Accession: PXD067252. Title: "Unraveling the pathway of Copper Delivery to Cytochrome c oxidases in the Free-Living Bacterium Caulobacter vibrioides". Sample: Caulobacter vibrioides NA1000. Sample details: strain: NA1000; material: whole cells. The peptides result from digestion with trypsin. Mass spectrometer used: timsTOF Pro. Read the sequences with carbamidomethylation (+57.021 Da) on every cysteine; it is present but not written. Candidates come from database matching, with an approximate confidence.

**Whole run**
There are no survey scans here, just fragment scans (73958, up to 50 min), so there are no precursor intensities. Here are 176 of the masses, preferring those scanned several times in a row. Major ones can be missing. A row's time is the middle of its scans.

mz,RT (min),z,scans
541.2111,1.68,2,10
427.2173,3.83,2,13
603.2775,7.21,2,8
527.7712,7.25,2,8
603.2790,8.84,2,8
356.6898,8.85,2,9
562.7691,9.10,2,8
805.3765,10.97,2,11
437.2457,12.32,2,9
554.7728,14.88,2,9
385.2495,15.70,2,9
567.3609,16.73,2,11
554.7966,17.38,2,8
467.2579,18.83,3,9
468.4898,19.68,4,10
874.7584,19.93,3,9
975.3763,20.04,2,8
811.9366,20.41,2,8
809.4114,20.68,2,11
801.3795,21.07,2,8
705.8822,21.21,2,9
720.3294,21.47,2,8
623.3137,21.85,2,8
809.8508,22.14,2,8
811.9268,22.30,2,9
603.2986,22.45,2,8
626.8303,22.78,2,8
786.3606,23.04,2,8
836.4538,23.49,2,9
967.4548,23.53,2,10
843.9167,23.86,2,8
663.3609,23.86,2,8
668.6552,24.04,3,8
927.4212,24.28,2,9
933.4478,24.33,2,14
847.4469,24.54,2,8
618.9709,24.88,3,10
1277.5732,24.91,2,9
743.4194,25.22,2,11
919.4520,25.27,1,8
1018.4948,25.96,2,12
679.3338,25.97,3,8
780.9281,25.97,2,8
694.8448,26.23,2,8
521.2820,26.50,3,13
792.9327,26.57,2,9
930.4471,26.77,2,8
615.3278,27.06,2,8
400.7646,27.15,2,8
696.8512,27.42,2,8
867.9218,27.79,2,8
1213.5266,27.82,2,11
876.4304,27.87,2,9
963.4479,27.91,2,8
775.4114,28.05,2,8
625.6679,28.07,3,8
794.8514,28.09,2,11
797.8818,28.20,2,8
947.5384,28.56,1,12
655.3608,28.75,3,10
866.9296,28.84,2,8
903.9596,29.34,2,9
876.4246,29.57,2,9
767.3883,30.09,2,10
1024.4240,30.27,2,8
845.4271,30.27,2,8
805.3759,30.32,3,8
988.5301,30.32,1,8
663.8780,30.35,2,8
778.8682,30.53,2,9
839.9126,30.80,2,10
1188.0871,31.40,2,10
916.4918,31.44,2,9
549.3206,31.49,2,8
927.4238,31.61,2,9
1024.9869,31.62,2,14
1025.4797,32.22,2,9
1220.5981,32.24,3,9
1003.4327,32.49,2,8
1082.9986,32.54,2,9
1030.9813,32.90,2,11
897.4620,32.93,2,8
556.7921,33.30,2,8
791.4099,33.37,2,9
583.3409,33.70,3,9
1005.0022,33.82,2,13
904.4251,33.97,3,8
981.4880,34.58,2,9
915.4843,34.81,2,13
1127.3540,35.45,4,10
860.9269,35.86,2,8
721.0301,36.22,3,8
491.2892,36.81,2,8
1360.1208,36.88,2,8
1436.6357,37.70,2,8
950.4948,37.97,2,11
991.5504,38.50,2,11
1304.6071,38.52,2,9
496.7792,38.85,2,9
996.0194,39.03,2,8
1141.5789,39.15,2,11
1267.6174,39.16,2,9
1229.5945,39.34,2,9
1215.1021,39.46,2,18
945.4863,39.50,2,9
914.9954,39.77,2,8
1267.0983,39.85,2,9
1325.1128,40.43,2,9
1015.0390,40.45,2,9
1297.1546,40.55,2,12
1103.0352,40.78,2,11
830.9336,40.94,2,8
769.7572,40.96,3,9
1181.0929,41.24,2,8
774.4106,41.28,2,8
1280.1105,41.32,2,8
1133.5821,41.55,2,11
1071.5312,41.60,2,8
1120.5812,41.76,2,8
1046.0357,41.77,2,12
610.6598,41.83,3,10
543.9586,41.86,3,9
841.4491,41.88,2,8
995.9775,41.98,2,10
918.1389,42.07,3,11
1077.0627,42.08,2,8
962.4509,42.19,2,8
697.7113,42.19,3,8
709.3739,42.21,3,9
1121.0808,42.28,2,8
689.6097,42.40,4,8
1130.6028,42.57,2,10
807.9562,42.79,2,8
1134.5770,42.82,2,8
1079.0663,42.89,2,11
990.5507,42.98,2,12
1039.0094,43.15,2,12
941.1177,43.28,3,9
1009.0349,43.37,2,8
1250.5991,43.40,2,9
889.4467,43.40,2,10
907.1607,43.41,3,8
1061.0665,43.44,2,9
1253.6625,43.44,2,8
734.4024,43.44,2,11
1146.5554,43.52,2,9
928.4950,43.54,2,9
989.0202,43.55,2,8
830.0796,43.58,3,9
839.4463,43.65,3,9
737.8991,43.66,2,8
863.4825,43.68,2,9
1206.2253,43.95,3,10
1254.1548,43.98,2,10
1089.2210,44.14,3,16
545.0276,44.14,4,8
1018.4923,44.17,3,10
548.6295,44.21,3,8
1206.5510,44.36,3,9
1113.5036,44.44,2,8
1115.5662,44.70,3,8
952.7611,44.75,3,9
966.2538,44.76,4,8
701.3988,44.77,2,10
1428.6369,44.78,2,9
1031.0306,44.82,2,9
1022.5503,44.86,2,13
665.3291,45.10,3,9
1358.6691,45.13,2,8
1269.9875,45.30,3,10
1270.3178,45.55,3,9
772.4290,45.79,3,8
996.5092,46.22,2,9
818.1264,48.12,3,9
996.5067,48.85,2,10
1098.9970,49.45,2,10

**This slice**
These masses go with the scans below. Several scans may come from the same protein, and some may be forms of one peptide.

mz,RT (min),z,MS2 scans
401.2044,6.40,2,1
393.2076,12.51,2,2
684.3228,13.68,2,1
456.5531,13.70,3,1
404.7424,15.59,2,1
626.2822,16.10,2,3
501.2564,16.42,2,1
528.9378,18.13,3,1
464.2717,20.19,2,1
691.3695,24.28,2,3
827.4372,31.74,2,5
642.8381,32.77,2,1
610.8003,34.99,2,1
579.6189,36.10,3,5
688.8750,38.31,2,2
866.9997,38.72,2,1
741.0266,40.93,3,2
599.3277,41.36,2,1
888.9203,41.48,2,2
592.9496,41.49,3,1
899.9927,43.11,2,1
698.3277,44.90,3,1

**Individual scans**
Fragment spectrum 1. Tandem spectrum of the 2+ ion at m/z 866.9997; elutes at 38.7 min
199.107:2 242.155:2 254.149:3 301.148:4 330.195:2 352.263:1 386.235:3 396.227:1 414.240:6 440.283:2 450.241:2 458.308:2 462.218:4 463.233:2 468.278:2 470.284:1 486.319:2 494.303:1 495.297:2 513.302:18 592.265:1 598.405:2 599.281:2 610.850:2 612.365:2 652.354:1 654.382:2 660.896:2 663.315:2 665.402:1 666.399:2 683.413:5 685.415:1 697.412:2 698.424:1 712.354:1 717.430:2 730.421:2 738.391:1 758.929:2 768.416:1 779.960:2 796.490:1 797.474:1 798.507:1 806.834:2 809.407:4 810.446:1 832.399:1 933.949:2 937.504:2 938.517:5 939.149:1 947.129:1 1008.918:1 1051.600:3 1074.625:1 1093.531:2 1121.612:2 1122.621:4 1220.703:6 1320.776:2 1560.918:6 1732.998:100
Peptide matches:
1) TAQLVVALKPLHDEAK: 0.99
Labelled peaks: [(1732.998, "precursor"), (513.302, "b(5)"), (1220.703, "y(11)"), (1560.918, "y(14)"), (414.240, "b(4)"), (683.413, "b(7)"), (301.148, "b(3)"), (462.218, "y(4)"), (809.407, "y(7)"), (386.235, "a(4)"), (1121.612, "y(10)"), (937.504, "y(8)"), (612.365, "b(6)"), (495.297, "b(5)-H2O"), (599.281, "y(5)"), (610.850, "y(11)²⁺"), (440.283, "int. QLVV"), (665.402, "b(7)-H2O"), (396.227, "b(4)-H2O"), (796.490, "b(8)"), (712.354, "y(6)")]

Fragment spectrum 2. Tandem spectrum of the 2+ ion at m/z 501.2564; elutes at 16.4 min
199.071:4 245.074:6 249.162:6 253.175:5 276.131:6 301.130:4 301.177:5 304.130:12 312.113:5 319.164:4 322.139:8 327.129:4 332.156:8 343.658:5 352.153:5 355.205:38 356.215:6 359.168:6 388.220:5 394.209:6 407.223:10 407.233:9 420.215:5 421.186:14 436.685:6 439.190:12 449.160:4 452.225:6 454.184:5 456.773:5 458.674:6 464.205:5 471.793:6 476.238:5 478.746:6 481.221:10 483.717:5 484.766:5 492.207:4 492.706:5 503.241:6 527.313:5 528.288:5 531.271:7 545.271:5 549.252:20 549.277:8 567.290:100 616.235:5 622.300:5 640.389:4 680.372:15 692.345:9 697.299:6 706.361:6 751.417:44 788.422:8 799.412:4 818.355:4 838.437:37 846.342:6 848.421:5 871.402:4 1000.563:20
Peptide matches:
1) YSAIPDHAK: 0.99
Labelled peaks: [(567.290, "y(5)"), (751.417, "y(7)"), (355.205, "y(3)"), (838.437, "y(8)"), (680.372, "y(6)"), (304.130, "b(3)-H2O"), (549.277, "y(5)-H2O"), (322.139, "b(3)"), (452.225, "y(4)-H2O")]

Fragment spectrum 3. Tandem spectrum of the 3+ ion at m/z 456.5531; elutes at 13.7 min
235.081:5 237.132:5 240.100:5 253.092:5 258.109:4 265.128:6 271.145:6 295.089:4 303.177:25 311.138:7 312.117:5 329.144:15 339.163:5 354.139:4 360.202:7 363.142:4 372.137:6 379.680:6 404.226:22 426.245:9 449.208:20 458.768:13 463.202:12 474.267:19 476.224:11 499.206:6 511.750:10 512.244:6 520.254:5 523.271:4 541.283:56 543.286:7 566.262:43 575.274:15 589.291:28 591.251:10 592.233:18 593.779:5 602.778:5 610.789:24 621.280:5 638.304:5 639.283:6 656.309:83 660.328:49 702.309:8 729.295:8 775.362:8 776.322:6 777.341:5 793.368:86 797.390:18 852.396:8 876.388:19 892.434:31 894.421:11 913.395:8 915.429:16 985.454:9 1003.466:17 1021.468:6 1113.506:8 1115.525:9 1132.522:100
Peptide matches:
1) FAQEVHDHTAGR: 0.99
Labelled peaks: [(793.368, "y(7)"), (656.309, "y(6)"), (541.283, "y(5)"), (566.262, "y(10)-H2O²⁺"), (892.434, "y(8)"), (303.177, "y(3)"), (610.789, "y(11)²⁺"), (404.226, "y(4)"), (1003.466, "y(9)-H2O"), (329.144, "int. AQE"), (575.274, "b(5)"), (775.362, "y(7)-H2O"), (271.145, "y(5)²⁺"), (639.283, "y(6)-NH3"), (1021.468, "y(9)"), (638.304, "y(6)-H2O"), (253.092, "int. HD"), (237.132, "int. VH"), (523.271, "y(5)-H2O"), (354.139, "int. DHT"), (258.109, "int. QE")]

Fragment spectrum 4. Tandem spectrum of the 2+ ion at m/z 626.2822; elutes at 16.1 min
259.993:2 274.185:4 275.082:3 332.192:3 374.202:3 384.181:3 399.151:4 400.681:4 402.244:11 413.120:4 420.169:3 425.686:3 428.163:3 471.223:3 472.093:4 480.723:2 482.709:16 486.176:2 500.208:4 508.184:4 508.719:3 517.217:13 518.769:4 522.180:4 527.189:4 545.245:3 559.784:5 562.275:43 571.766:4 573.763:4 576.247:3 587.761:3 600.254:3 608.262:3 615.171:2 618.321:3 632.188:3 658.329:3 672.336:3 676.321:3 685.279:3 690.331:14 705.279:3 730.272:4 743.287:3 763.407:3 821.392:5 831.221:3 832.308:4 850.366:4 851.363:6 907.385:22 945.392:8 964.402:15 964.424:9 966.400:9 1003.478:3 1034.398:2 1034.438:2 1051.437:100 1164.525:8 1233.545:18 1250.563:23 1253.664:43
Peptide matches:
1) SLSGGCQCGAVR: 0.99
Labelled peaks: [(1051.437, "y(10)"), (562.275, "y(5)"), (907.385, "y(8)"), (482.709, "y(9)²⁺"), (964.402, "y(9)"), (690.331, "y(6)"), (517.217, "y(10)-H2O²⁺"), (402.244, "y(4)"), (1164.525, "y(11)"), (573.763, "y(11)-H2O²⁺"), (850.366, "y(7)"), (274.185, "y(2)"), (832.308, "b(8)-H2O"), (425.686, "y(7)²⁺"), (275.082, "int. GGC"), (545.245, "y(5)-NH3"), (384.181, "b(5)-H2O"), (1034.398, "y(10)-NH3")]

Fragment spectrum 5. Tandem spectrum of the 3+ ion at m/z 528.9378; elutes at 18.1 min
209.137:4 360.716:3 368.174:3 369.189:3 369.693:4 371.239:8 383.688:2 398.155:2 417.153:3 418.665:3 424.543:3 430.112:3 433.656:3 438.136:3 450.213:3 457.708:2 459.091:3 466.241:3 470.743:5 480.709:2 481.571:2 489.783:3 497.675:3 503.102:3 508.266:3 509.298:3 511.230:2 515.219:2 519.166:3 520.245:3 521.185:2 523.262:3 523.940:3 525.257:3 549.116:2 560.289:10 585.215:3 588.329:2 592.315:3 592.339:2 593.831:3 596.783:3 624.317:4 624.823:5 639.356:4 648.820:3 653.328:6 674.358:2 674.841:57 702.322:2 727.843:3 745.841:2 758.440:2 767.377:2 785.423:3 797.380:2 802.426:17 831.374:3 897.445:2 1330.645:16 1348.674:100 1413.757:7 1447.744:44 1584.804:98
Peptide matches:
1) HVTQYHYERPVR: 0.99
Labelled peaks: [(1348.674, "y(10)"), (1584.804, "precursor"), (674.841, "y(10)²⁺"), (1447.744, "y(11)"), (802.426, "y(6)-NH3"), (560.289, "y(8)²⁺"), (371.239, "y(3)"), (624.823, "y(9)²⁺ iso1"), (639.356, "y(5)-NH3"), (624.317, "y(9)²⁺"), (209.137, "a(2)"), (466.241, "b(4)"), (523.262, "precursor-NH3³⁺"), (383.688, "b(6)²⁺")]

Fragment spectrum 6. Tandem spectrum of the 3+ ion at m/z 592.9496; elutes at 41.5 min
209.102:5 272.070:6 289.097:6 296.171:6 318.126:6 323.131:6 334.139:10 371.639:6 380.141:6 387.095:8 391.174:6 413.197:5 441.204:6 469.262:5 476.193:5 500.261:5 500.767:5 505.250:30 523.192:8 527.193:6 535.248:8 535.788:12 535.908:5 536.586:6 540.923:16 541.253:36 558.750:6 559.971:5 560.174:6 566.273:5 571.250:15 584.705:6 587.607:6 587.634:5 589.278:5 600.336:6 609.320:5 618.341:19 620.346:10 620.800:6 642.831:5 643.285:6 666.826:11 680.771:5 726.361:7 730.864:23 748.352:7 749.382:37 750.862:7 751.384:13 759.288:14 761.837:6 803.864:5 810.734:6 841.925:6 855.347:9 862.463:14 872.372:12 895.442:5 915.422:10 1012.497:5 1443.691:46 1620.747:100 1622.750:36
Peptide matches:
1) GVCQDFAHIMLAVCR: 0.99
Labelled peaks: [(1620.747, "y(13)"), (1443.691, "y(12)-NH3"), (749.382, "y(6)"), (505.250, "y(4)"), (730.864, "y(12)²⁺"), (618.341, "y(5)"), (540.923, "y(13)³⁺"), (571.250, "b(10)-H2O²⁺"), (862.463, "y(7)"), (535.788, "y(9)²⁺"), (666.826, "y(11)²⁺"), (334.139, "int. DFA"), (318.126, "y(2)-NH3"), (289.097, "int. CQ"), (209.102, "y(3)-NH3²⁺"), (500.261, "y(8)²⁺"), (500.767, "y(8)²⁺ iso1"), (609.320, "y(10)²⁺")]

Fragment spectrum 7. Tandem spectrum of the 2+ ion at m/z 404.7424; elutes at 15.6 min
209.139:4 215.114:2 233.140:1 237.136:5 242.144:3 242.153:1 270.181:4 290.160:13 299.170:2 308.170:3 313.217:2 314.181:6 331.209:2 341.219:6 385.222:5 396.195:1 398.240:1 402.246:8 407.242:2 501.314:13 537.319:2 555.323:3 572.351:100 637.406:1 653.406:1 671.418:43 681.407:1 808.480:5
Peptide matches:
1) HVAVAVGR: 0.99
Labelled peaks: [(572.351, "y(6)"), (671.418, "y(7)"), (290.160, "b(3)-H2O"), (501.314, "y(5)"), (402.246, "y(4)"), (341.219, "int. VAVA"), (314.181, "y(3)-NH3"), (237.136, "b(2)"), (385.222, "y(4)-NH3"), (808.480, "precursor"), (209.139, "a(2)"), (270.181, "int. VAV"), (555.323, "y(6)-NH3"), (308.170, "b(3)"), (215.114, "y(2)-NH3"), (331.209, "y(3)"), (407.242, "b(4)")]

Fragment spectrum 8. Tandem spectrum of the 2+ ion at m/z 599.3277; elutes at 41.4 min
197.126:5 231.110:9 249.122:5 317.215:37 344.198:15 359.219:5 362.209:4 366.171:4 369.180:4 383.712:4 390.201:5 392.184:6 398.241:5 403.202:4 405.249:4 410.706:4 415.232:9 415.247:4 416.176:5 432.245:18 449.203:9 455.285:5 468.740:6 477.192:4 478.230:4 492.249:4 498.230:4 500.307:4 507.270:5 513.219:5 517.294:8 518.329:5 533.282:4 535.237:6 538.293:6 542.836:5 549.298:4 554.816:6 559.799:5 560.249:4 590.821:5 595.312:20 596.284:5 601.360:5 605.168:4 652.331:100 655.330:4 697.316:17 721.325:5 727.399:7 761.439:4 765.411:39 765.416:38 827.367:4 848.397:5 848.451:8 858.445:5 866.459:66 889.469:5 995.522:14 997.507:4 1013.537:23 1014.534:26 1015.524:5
Peptide matches:
1) ALFTLGYDLGK: 0.99
Labelled peaks: [(652.331, "y(6)"), (866.459, "y(8)"), (765.416, "y(7)"), (317.215, "y(3)"), (1014.534, "y(9) iso1"), (1013.537, "y(9)"), (595.312, "y(5)"), (432.245, "y(4)"), (344.198, "int. LFT-H2O"), (995.522, "y(9)-H2O"), (415.232, "b(4)-H2O"), (449.203, "int. LGYD"), (848.451, "y(8)-H2O"), (554.816, "y(10)-H2O²⁺"), (392.184, "int. YDL"), (590.821, "precursor-NH3²⁺"), (507.270, "y(9)²⁺"), (249.122, "int. FT"), (362.209, "int. LFT")]

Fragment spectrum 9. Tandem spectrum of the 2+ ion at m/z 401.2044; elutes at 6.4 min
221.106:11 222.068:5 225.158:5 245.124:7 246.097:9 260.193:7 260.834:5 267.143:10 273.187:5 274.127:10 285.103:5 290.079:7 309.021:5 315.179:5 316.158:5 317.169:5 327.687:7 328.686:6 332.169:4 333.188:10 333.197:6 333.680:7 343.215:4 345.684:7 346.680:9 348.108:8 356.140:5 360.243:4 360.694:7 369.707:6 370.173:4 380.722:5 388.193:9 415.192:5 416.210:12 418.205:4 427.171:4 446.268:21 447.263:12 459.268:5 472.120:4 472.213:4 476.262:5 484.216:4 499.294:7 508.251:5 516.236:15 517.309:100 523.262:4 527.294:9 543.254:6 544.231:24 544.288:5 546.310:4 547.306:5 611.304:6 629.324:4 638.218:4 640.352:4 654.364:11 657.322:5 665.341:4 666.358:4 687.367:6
Peptide matches:
1) M(+15.99)HAIASR: 0.99
Labelled peaks: [(517.309, "y(5)"), (446.268, "y(4)"), (654.364, "y(6)"), (333.188, "y(3)"), (327.687, "y(6)²⁺"), (245.124, "y(2)-NH3"), (499.294, "y(5)-H2O"), (316.158, "y(3)-NH3"), (315.179, "y(3)-H2O"), (285.103, "b(2)"), (476.262, "b(5)-CH4SO"), (356.140, "b(3)")]

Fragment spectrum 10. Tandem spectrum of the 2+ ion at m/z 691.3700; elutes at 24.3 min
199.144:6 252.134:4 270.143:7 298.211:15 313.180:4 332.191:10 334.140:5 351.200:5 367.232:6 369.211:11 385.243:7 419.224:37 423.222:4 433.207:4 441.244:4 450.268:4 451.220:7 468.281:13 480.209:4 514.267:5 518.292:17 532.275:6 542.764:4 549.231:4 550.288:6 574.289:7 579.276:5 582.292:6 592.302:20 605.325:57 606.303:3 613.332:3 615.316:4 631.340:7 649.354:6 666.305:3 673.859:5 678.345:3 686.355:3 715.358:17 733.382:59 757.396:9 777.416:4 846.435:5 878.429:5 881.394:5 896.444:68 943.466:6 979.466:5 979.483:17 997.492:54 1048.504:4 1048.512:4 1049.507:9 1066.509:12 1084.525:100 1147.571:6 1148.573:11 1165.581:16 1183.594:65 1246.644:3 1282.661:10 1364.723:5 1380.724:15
Peptide matches:
1) VVVSTYQSVSGAGK: 0.99
Labelled peaks: [(1084.525, "y(11)"), (896.444, "y(9)"), (1183.594, "y(12)"), (733.382, "y(8)"), (605.325, "y(7)"), (997.492, "y(10)"), (419.224, "y(5)"), (592.302, "y(12)²⁺"), (979.483, "y(10)-H2O"), (518.292, "y(6)"), (1165.581, "y(12)-H2O"), (298.211, "b(3)"), (468.281, "b(5)-H2O"), (1066.509, "y(11)-H2O"), (1282.661, "y(13)"), (332.191, "y(4)"), (631.340, "b(6)-H2O"), (385.243, "b(4)"), (451.220, "int. VSTY"), (649.354, "b(6)"), (367.232, "b(4)-H2O"), (199.144, "b(2)"), (878.429, "y(9)-H2O"), (846.435, "b(8)-H2O"), (777.416, "b(7)"), (480.209, "int. STYQ"), (542.764, "y(11)²⁺")]
Probable second peptide in the scan: VAQAAWAATNPQR, 2+, precursor 692.36. Ions: b(5) 441.244, y(5) 615.316, y(6) 686.355, y(7) 757.396, y(8) 943.466

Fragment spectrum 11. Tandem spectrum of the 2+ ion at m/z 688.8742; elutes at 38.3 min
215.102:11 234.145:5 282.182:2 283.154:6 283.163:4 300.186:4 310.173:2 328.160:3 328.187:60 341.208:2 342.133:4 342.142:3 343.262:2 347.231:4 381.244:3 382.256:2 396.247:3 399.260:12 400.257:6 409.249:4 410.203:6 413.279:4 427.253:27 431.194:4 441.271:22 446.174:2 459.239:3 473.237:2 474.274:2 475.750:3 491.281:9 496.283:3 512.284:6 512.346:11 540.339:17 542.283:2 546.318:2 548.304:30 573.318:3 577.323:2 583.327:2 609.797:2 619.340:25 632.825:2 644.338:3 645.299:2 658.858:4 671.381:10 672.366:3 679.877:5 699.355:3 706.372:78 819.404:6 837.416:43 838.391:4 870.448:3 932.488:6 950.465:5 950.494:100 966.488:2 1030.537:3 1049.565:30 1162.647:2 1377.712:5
Peptide matches:
1) VDLVLMSAGGSISK: 0.99
Labelled peaks: [(950.494, "y(10)"), (706.372, "y(8)"), (328.187, "b(3)"), (837.416, "y(9)"), (548.304, "y(6)"), (1049.565, "y(11)"), (427.253, "b(4)"), (619.340, "y(7)"), (441.271, "int. DLVL"), (540.339, "b(5)"), (399.260, "a(4)"), (215.102, "b(2)"), (512.346, "a(5)"), (671.381, "b(6)"), (491.281, "y(5)"), (819.404, "y(9)-H2O"), (932.488, "y(10)-H2O"), (410.203, "y(9)-H2O²⁺"), (234.145, "y(2)"), (679.877, "precursor-H2O²⁺"), (409.249, "b(4)-H2O"), (300.186, "a(3)"), (347.231, "y(3)"), (573.318, "y(12)-NH3²⁺"), (1030.537, "b(11)"), (475.750, "y(10)²⁺"), (1162.647, "y(12)"), (310.173, "y(7)²⁺")]

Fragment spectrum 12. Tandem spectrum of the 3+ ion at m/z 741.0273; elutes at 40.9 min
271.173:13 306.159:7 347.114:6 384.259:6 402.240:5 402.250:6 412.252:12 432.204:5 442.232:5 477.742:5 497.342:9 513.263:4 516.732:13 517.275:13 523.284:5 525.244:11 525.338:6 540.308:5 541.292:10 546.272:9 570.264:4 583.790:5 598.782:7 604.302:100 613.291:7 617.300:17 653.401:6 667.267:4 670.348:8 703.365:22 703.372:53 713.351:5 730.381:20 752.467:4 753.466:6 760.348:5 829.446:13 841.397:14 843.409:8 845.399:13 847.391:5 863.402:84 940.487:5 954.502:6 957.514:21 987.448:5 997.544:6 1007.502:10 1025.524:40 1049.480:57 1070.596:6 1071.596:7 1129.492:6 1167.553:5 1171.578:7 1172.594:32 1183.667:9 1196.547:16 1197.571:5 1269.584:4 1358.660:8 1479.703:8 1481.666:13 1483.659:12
Peptide matches:
1) KDPTVENGLAFWCVSDNLR: 0.99
Labelled peaks: [(604.302, "y(5)"), (863.402, "y(7)"), (1049.480, "y(8)"), (703.372, "y(6)"), (1025.524, "b(10)"), (1172.594, "b(11)"), (1196.547, "y(9)"), (841.397, "b(8)"), (517.275, "y(4)"), (845.399, "y(7)-H2O"), (271.173, "y(2)-NH3"), (516.732, "y(8)-NH3²⁺"), (525.244, "y(8)²⁺"), (1007.502, "b(10)-H2O"), (541.292, "b(5)"), (1358.660, "b(12)"), (670.348, "b(6)"), (598.782, "y(9)²⁺"), (347.114, "int. WC"), (402.250, "y(3)"), (954.502, "b(9)"), (442.232, "b(4)"), (432.204, "y(7)²⁺"), (477.742, "b(9)²⁺"), (523.284, "b(5)-H2O"), (513.263, "b(10)²⁺")]
Probable second peptide in the scan: AGGILIQVIAGDQAR, 2+, precursor 741.42. Ions: b(5) 412.252, b(6) 525.338, y(6) 617.300, y(7) 730.381, b(8) 752.467, y(8) 829.446, y(9) 957.514, y(10) 1070.596

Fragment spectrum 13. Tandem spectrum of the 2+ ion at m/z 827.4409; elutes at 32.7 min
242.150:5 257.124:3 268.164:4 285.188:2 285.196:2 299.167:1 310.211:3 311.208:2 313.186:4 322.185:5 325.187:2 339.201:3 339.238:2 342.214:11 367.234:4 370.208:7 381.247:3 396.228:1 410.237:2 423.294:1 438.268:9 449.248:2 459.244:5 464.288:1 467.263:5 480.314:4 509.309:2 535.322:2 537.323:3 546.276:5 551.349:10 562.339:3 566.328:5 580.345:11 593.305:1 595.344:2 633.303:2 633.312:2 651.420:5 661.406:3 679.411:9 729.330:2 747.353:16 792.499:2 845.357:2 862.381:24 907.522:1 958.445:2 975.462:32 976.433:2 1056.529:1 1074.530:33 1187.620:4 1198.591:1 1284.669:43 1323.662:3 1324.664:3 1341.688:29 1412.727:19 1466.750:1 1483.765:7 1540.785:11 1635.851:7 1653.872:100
Peptide matches:
1) IGAAGPIVIDNSSHFR: 0.99
Labelled peaks: [(1653.872, "precursor"), (1284.669, "y(11)"), (1074.530, "y(9)"), (975.462, "y(8)"), (1341.688, "y(12)"), (862.381, "y(7)"), (1412.727, "y(13)"), (747.353, "y(6)"), (342.214, "a(5)"), (1540.785, "y(15)"), (580.345, "b(7)"), (679.411, "b(8)"), (370.208, "b(5)"), (1483.765, "y(14)"), (467.263, "b(6)"), (546.276, "y(4)"), (459.244, "y(3)"), (651.420, "a(8)"), (242.150, "b(3)"), (322.185, "y(2)"), (313.186, "b(4)"), (367.234, "int. GPIV"), (1187.620, "y(10)"), (268.164, "int. GPI"), (661.406, "b(8)-H2O"), (1324.664, "y(12)-NH3"), (1323.662, "y(12)-H2O"), (257.124, "int. GAAG"), (310.211, "int. PIV"), (562.339, "b(7)-H2O"), (339.201, "int. AGPI"), (792.499, "b(9)"), (958.445, "y(8)-NH3"), (633.312, "y(5)"), (845.357, "y(7)-NH3"), (449.248, "b(6)-H2O"), (1056.529, "y(9)-H2O"), (1466.750, "y(14)-NH3"), (423.294, "int. PIVI"), (907.522, "b(10)")]

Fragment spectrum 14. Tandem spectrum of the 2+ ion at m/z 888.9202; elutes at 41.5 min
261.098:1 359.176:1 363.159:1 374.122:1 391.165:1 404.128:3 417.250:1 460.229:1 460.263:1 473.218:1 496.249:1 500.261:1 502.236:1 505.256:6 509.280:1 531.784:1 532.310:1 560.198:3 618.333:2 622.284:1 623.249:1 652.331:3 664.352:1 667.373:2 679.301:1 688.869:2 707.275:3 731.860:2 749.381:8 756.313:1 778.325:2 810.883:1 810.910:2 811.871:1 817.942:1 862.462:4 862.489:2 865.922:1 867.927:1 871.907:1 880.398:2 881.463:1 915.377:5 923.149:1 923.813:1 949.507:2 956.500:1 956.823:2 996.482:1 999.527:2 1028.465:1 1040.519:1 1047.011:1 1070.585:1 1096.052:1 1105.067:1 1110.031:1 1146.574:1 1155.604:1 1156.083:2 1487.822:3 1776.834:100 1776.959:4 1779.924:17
Same neutral mass as scan 6, at another charge and at about the same time. The peaks in common include scan 6's y(4), y(5), y(6), y(7) and y(8)²⁺.
Peptide matches:
1) GVCQDFAHIMLAVCR: 0.99
Labelled peaks: [(1776.834, "precursor"), (749.381, "y(6)"), (505.256, "y(4)"), (915.377, "b(8)"), (862.462, "y(7)"), (707.275, "b(6)"), (778.325, "b(7)"), (999.527, "y(8)"), (618.333, "y(5)"), (880.398, "precursor-NH3²⁺"), (810.883, "y(13)²⁺"), (1028.465, "b(9)"), (500.261, "y(8)²⁺")]

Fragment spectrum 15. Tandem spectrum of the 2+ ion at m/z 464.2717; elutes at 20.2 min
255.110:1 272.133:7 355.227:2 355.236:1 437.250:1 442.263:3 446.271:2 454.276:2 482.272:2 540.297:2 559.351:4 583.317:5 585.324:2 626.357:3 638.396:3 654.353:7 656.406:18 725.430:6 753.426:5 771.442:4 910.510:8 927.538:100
Peptide matches:
1) RDPLTAVR: 0.99
Labelled peaks: [(927.538, "precursor"), (656.406, "y(6)"), (654.353, "b(6)"), (272.133, "b(2)"), (725.430, "a(7)"), (583.317, "b(5)"), (753.426, "b(7)"), (559.351, "y(5)"), (771.442, "y(7)"), (626.357, "a(6)"), (638.396, "y(6)-H2O"), (446.271, "y(4)"), (482.272, "b(4)"), (454.276, "a(4)"), (255.110, "b(2)-NH3")]

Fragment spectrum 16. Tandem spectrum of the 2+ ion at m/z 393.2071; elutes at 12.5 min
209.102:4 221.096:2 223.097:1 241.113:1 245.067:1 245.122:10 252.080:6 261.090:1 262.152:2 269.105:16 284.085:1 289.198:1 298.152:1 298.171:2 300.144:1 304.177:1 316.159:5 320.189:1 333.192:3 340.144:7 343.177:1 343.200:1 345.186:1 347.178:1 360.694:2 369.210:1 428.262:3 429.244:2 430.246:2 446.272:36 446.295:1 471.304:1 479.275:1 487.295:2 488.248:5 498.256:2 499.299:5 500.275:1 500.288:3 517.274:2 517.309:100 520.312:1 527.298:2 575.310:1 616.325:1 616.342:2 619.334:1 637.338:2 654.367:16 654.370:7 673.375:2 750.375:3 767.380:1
Relative to scan 9, the neutral mass is about 15.99 Da lighter. Recurring here: scan 9's y(3), y(4), y(5) and y(6). Moved by the same mass: that scan's b(2) to 269.105, b(3) to 340.144.
Peptide matches:
1) MHAIASR: 0.99
Labelled peaks: [(517.309, "y(5)"), (446.272, "y(4)"), (654.367, "y(6)"), (269.105, "b(2)"), (245.122, "y(2)-NH3"), (340.144, "b(3)"), (499.299, "y(5)-H2O"), (316.159, "y(3)-NH3"), (209.102, "int. HA"), (333.192, "y(3)"), (428.262, "y(4)-H2O"), (500.288, "y(5)-NH3"), (262.152, "y(2)"), (429.244, "y(4)-NH3"), (637.338, "y(6)-NH3"), (241.113, "a(2)"), (343.200, "int. AIAS")]

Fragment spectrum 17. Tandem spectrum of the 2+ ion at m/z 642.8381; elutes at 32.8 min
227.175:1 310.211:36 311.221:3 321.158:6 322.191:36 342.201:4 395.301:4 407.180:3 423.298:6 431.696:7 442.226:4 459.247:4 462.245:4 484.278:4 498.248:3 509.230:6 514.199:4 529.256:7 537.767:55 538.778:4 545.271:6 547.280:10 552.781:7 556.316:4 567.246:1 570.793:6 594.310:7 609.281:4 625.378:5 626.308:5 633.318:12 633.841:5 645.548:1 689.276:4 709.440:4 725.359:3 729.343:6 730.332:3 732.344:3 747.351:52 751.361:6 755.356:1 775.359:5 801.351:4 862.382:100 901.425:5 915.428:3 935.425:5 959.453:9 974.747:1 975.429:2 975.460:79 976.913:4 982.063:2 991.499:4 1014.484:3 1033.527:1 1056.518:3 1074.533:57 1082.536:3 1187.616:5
Relative to scan 13, this peptide measures about 369.21 Da lighter. The peaks in common include that scan's y(2), y(3), y(5), y(6), y(7), y(8), y(9) and y(10). Moved by the same mass: scan 13's b(8) to 310.211 (b(3) here), b(9) to 423.298 (b(4) here).
Peptide matches:
1) PIVIDNSSHFR: 0.99
Labelled peaks: [(862.382, "y(7)"), (975.460, "y(8)"), (1074.533, "y(9)"), (537.767, "y(9)²⁺"), (747.351, "y(6)"), (322.191, "y(2)"), (310.211, "b(3)"), (633.318, "y(5)"), (594.310, "y(10)²⁺"), (529.256, "y(4)-NH3"), (431.696, "y(7)²⁺"), (423.298, "b(4)"), (729.343, "y(6)-H2O"), (1187.616, "y(10)"), (633.841, "precursor-H2O²⁺"), (442.226, "y(3)-NH3"), (395.301, "a(4)"), (459.247, "y(3)"), (1056.518, "y(9)-H2O"), (730.332, "y(6)-NH3")]

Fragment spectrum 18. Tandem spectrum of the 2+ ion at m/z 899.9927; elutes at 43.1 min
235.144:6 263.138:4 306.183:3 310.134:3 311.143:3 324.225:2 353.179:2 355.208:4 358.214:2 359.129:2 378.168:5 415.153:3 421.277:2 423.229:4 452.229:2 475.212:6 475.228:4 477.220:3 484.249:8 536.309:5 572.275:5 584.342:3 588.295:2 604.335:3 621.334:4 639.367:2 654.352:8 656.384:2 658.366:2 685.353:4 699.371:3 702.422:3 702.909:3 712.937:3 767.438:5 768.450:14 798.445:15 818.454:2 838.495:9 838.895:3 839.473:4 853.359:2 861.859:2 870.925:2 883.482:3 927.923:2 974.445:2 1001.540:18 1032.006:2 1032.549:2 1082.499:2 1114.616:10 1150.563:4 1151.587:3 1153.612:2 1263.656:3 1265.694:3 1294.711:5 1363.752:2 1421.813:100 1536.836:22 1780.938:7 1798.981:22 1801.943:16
Peptide matches:
1) YVDPPLLYAIAVEHAK: 0.98
Labelled peaks: [(1421.813, "y(13)"), (1536.836, "y(14)"), (1798.981, "precursor"), (1001.540, "y(9)"), (798.445, "b(7)"), (1114.616, "y(10)"), (838.495, "y(8)"), (484.249, "y(4)"), (654.352, "y(6)"), (475.212, "b(4)"), (235.144, "a(2)"), (767.438, "y(7)"), (378.168, "b(3)"), (572.275, "b(5)"), (355.208, "y(3)"), (685.353, "b(6)"), (263.138, "b(2)"), (702.909, "y(13)-NH3²⁺"), (584.342, "int. PPLLY"), (818.454, "y(15)²⁺"), (1032.549, "b(9)"), (421.277, "int. PPLL"), (324.225, "int. PLL")]

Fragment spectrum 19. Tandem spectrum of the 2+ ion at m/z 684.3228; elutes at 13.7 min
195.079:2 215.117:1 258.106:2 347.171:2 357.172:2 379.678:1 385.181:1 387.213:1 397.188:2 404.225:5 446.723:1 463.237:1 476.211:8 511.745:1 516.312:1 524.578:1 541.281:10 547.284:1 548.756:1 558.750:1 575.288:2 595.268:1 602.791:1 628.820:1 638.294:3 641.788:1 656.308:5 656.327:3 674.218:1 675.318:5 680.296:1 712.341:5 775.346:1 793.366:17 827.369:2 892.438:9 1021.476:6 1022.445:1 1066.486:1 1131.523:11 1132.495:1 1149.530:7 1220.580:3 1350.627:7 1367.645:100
The same neutral mass as scan 3, in a different charge state and at about the same time. The peaks in common include scan 3's b(5), y(4), y(5), y(6), y(7), y(8) and y(9).
Peptide matches:
1) FAQEVHDHTAGR: 0.99
Labelled peaks: [(1367.645, "precursor"), (793.366, "y(7)"), (1131.523, "y(10)-H2O"), (541.281, "y(5)"), (892.438, "y(8)"), (476.211, "b(4)"), (1149.530, "y(10)"), (1021.476, "y(9)"), (675.318, "precursor-H2O²⁺"), (404.225, "y(4)"), (656.308, "y(6)"), (712.341, "b(6)"), (1220.580, "y(11)"), (638.294, "y(6)-H2O"), (575.288, "b(5)"), (258.106, "int. QE"), (347.171, "b(3)"), (827.369, "b(7)"), (397.188, "y(7)²⁺"), (1132.495, "y(10)-NH3"), (446.723, "y(8)²⁺"), (215.117, "y(2)-NH3"), (547.284, "a(5)"), (775.346, "y(7)-H2O")]

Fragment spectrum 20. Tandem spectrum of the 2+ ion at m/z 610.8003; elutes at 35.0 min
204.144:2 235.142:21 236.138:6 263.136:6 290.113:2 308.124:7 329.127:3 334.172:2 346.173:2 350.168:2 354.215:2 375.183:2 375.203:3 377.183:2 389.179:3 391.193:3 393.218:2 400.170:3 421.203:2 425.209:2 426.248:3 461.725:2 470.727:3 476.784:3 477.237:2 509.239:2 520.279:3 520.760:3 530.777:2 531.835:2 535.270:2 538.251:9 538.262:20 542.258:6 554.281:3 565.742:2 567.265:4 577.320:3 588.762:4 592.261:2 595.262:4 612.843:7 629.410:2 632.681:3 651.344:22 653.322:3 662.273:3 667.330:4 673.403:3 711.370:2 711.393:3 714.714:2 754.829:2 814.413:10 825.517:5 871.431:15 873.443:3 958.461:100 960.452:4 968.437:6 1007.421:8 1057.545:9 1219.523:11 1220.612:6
Peptide matches:
1) YVSGYLFTDR: 0.99
Labelled peaks: [(958.461, "y(8)"), (651.344, "y(5)"), (235.142, "a(2)"), (538.262, "y(4)"), (871.431, "y(7)"), (814.413, "y(6)"), (308.124, "int. SGY"), (263.136, "b(2)"), (391.193, "y(3)"), (470.727, "y(8)-H2O²⁺"), (389.179, "b(4)-H2O"), (520.760, "y(9)-NH3²⁺"), (290.113, "int. SGY-H2O"), (350.168, "b(3)"), (477.237, "int. LFTD")]

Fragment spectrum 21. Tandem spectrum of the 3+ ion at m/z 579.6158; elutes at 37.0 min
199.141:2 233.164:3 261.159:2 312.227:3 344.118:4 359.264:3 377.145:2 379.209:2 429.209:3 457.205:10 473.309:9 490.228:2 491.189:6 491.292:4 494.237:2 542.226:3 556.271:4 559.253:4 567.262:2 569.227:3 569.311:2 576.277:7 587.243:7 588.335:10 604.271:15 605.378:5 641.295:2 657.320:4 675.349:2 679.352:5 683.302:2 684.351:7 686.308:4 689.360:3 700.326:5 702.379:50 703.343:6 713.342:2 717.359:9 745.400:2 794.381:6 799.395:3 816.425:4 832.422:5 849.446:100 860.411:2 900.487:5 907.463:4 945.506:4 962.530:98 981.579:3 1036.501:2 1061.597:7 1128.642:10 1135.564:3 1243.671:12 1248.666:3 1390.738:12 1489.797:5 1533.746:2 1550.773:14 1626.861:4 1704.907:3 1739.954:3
Peptide matches:
1) GECFDFLRPHGFVR: 0.90
Labelled peaks: [(1550.773, "y(12)"), (1390.738, "y(11)"), (1243.671, "y(10)"), (1128.642, "y(9)"), (491.292, "y(8)²⁺"), (981.579, "y(8)"), (1533.746, "y(12)-NH3")]

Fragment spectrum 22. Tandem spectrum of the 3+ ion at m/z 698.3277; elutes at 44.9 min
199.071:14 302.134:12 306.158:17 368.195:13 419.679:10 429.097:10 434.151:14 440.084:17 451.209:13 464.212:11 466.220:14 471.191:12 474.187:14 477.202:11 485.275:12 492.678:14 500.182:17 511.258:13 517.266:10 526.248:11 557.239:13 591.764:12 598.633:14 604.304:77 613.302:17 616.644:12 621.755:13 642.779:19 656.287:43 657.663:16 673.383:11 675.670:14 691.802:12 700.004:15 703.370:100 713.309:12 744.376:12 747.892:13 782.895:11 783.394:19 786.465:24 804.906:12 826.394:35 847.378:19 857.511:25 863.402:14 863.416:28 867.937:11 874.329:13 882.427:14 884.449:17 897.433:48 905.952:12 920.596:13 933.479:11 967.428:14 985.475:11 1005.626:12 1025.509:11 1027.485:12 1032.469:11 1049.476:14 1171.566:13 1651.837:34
Relative to scan 12, the neutral mass is about 128.10 Da lighter. Recurring here: that scan's y(4), y(5), y(6), y(7) and y(8). Moved by the same mass: scan 12's b(8) to 713.309 (b(7) here), b(9) to 826.394 (b(8) here), b(10) to 897.433 (b(9) here).
Peptide matches:
1) DPTVENGLAFWCVSDNLR: 0.99
Labelled peaks: [(703.370, "y(6)"), (604.304, "y(5)"), (897.433, "b(9)"), (656.287, "b(6)"), (826.394, "b(8)"), (1049.476, "y(8)"), (863.402, "y(7)"), (302.134, "int. VSD"), (713.309, "b(7)"), (517.266, "y(4)")]

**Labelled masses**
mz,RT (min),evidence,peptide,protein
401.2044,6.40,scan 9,M(+15.99)HAIASR,asd
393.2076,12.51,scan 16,MHAIASR,asd
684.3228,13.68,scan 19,FAQEVHDHTAGR,Patatin family phospholipase domain protein (A0A0H3CAH3)
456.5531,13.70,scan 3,FAQEVHDHTAGR,Patatin family phospholipase domain protein (A0A0H3CAH3)
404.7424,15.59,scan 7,HVAVAVGR,Transglutaminase-like enzyme (A0A0H3C8M8)
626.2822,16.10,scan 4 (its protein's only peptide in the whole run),SLSGGCQCGAVR,Glutathione-dependent formaldehyde-activating enzyme (A0A0H3CE42) (rests on one peptide)
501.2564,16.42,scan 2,YSAIPDHAK,Patatin family phospholipase domain protein (A0A0H3CAH3)
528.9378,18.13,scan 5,HVTQYHYERPVR,Transglutaminase-like enzyme (A0A0H3C8M8)
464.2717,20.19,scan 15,RDPLTAVR,Transglutaminase-like enzyme (A0A0H3C8M8)
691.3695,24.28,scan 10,VVVSTYQSVSGAGK,asd
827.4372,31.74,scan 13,IGAAGPIVIDNSSHFR,asd
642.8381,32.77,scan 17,PIVIDNSSHFR,asd
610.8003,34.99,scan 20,YVSGYLFTDR,Transglutaminase-like enzyme (A0A0H3C8M8)
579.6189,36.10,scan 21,GECFDFLRPHGFVR,Transglutaminase-like enzyme (A0A0H3C8M8)
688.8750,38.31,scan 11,VDLVLMSAGGSISK,asd
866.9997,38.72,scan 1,TAQLVVALKPLHDEAK,asd
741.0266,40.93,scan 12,KDPTVENGLAFWCVSDNLR,asd
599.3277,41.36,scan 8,ALFTLGYDLGK,Patatin family phospholipase domain protein (A0A0H3CAH3)
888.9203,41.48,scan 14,GVCQDFAHIMLAVCR,Transglutaminase-like enzyme (A0A0H3C8M8)
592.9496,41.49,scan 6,GVCQDFAHIMLAVCR,Transglutaminase-like enzyme (A0A0H3C8M8)
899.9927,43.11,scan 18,YVDPPLLYAIAVEHAK,Patatin family phospholipase domain protein (A0A0H3CAH3)
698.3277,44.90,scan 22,DPTVENGLAFWCVSDNLR,asd

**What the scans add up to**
- Scans 1, 9, 10, 11, 12, 13, 16, 17 and 22: 8 peptides of Aspartate-semialdehyde dehydrogenase (asd, A0A0H3C356). These scans cover residues 32-38, 65-78, 84-99, 131-146, 150-163 and 298-316 of its 342 residues.
- Scans 2, 3, 8, 18 and 19: 4 peptides of Patatin family phospholipase domain protein (CCNA_02996, A0A0H3CAH3). These scans cover residues 56-67, 165-180, 335-343 and 358-368 of its 397 residues.
- Scans 5, 6, 7, 14, 15, 20 and 21: 6 peptides of Transglutaminase-like enzyme (CCNA_01672, A0A0H3C8M8). These scans cover residues 7-18, 107-120, 140-147, 179-193, 201-210 and 249-256 of its 325 residues.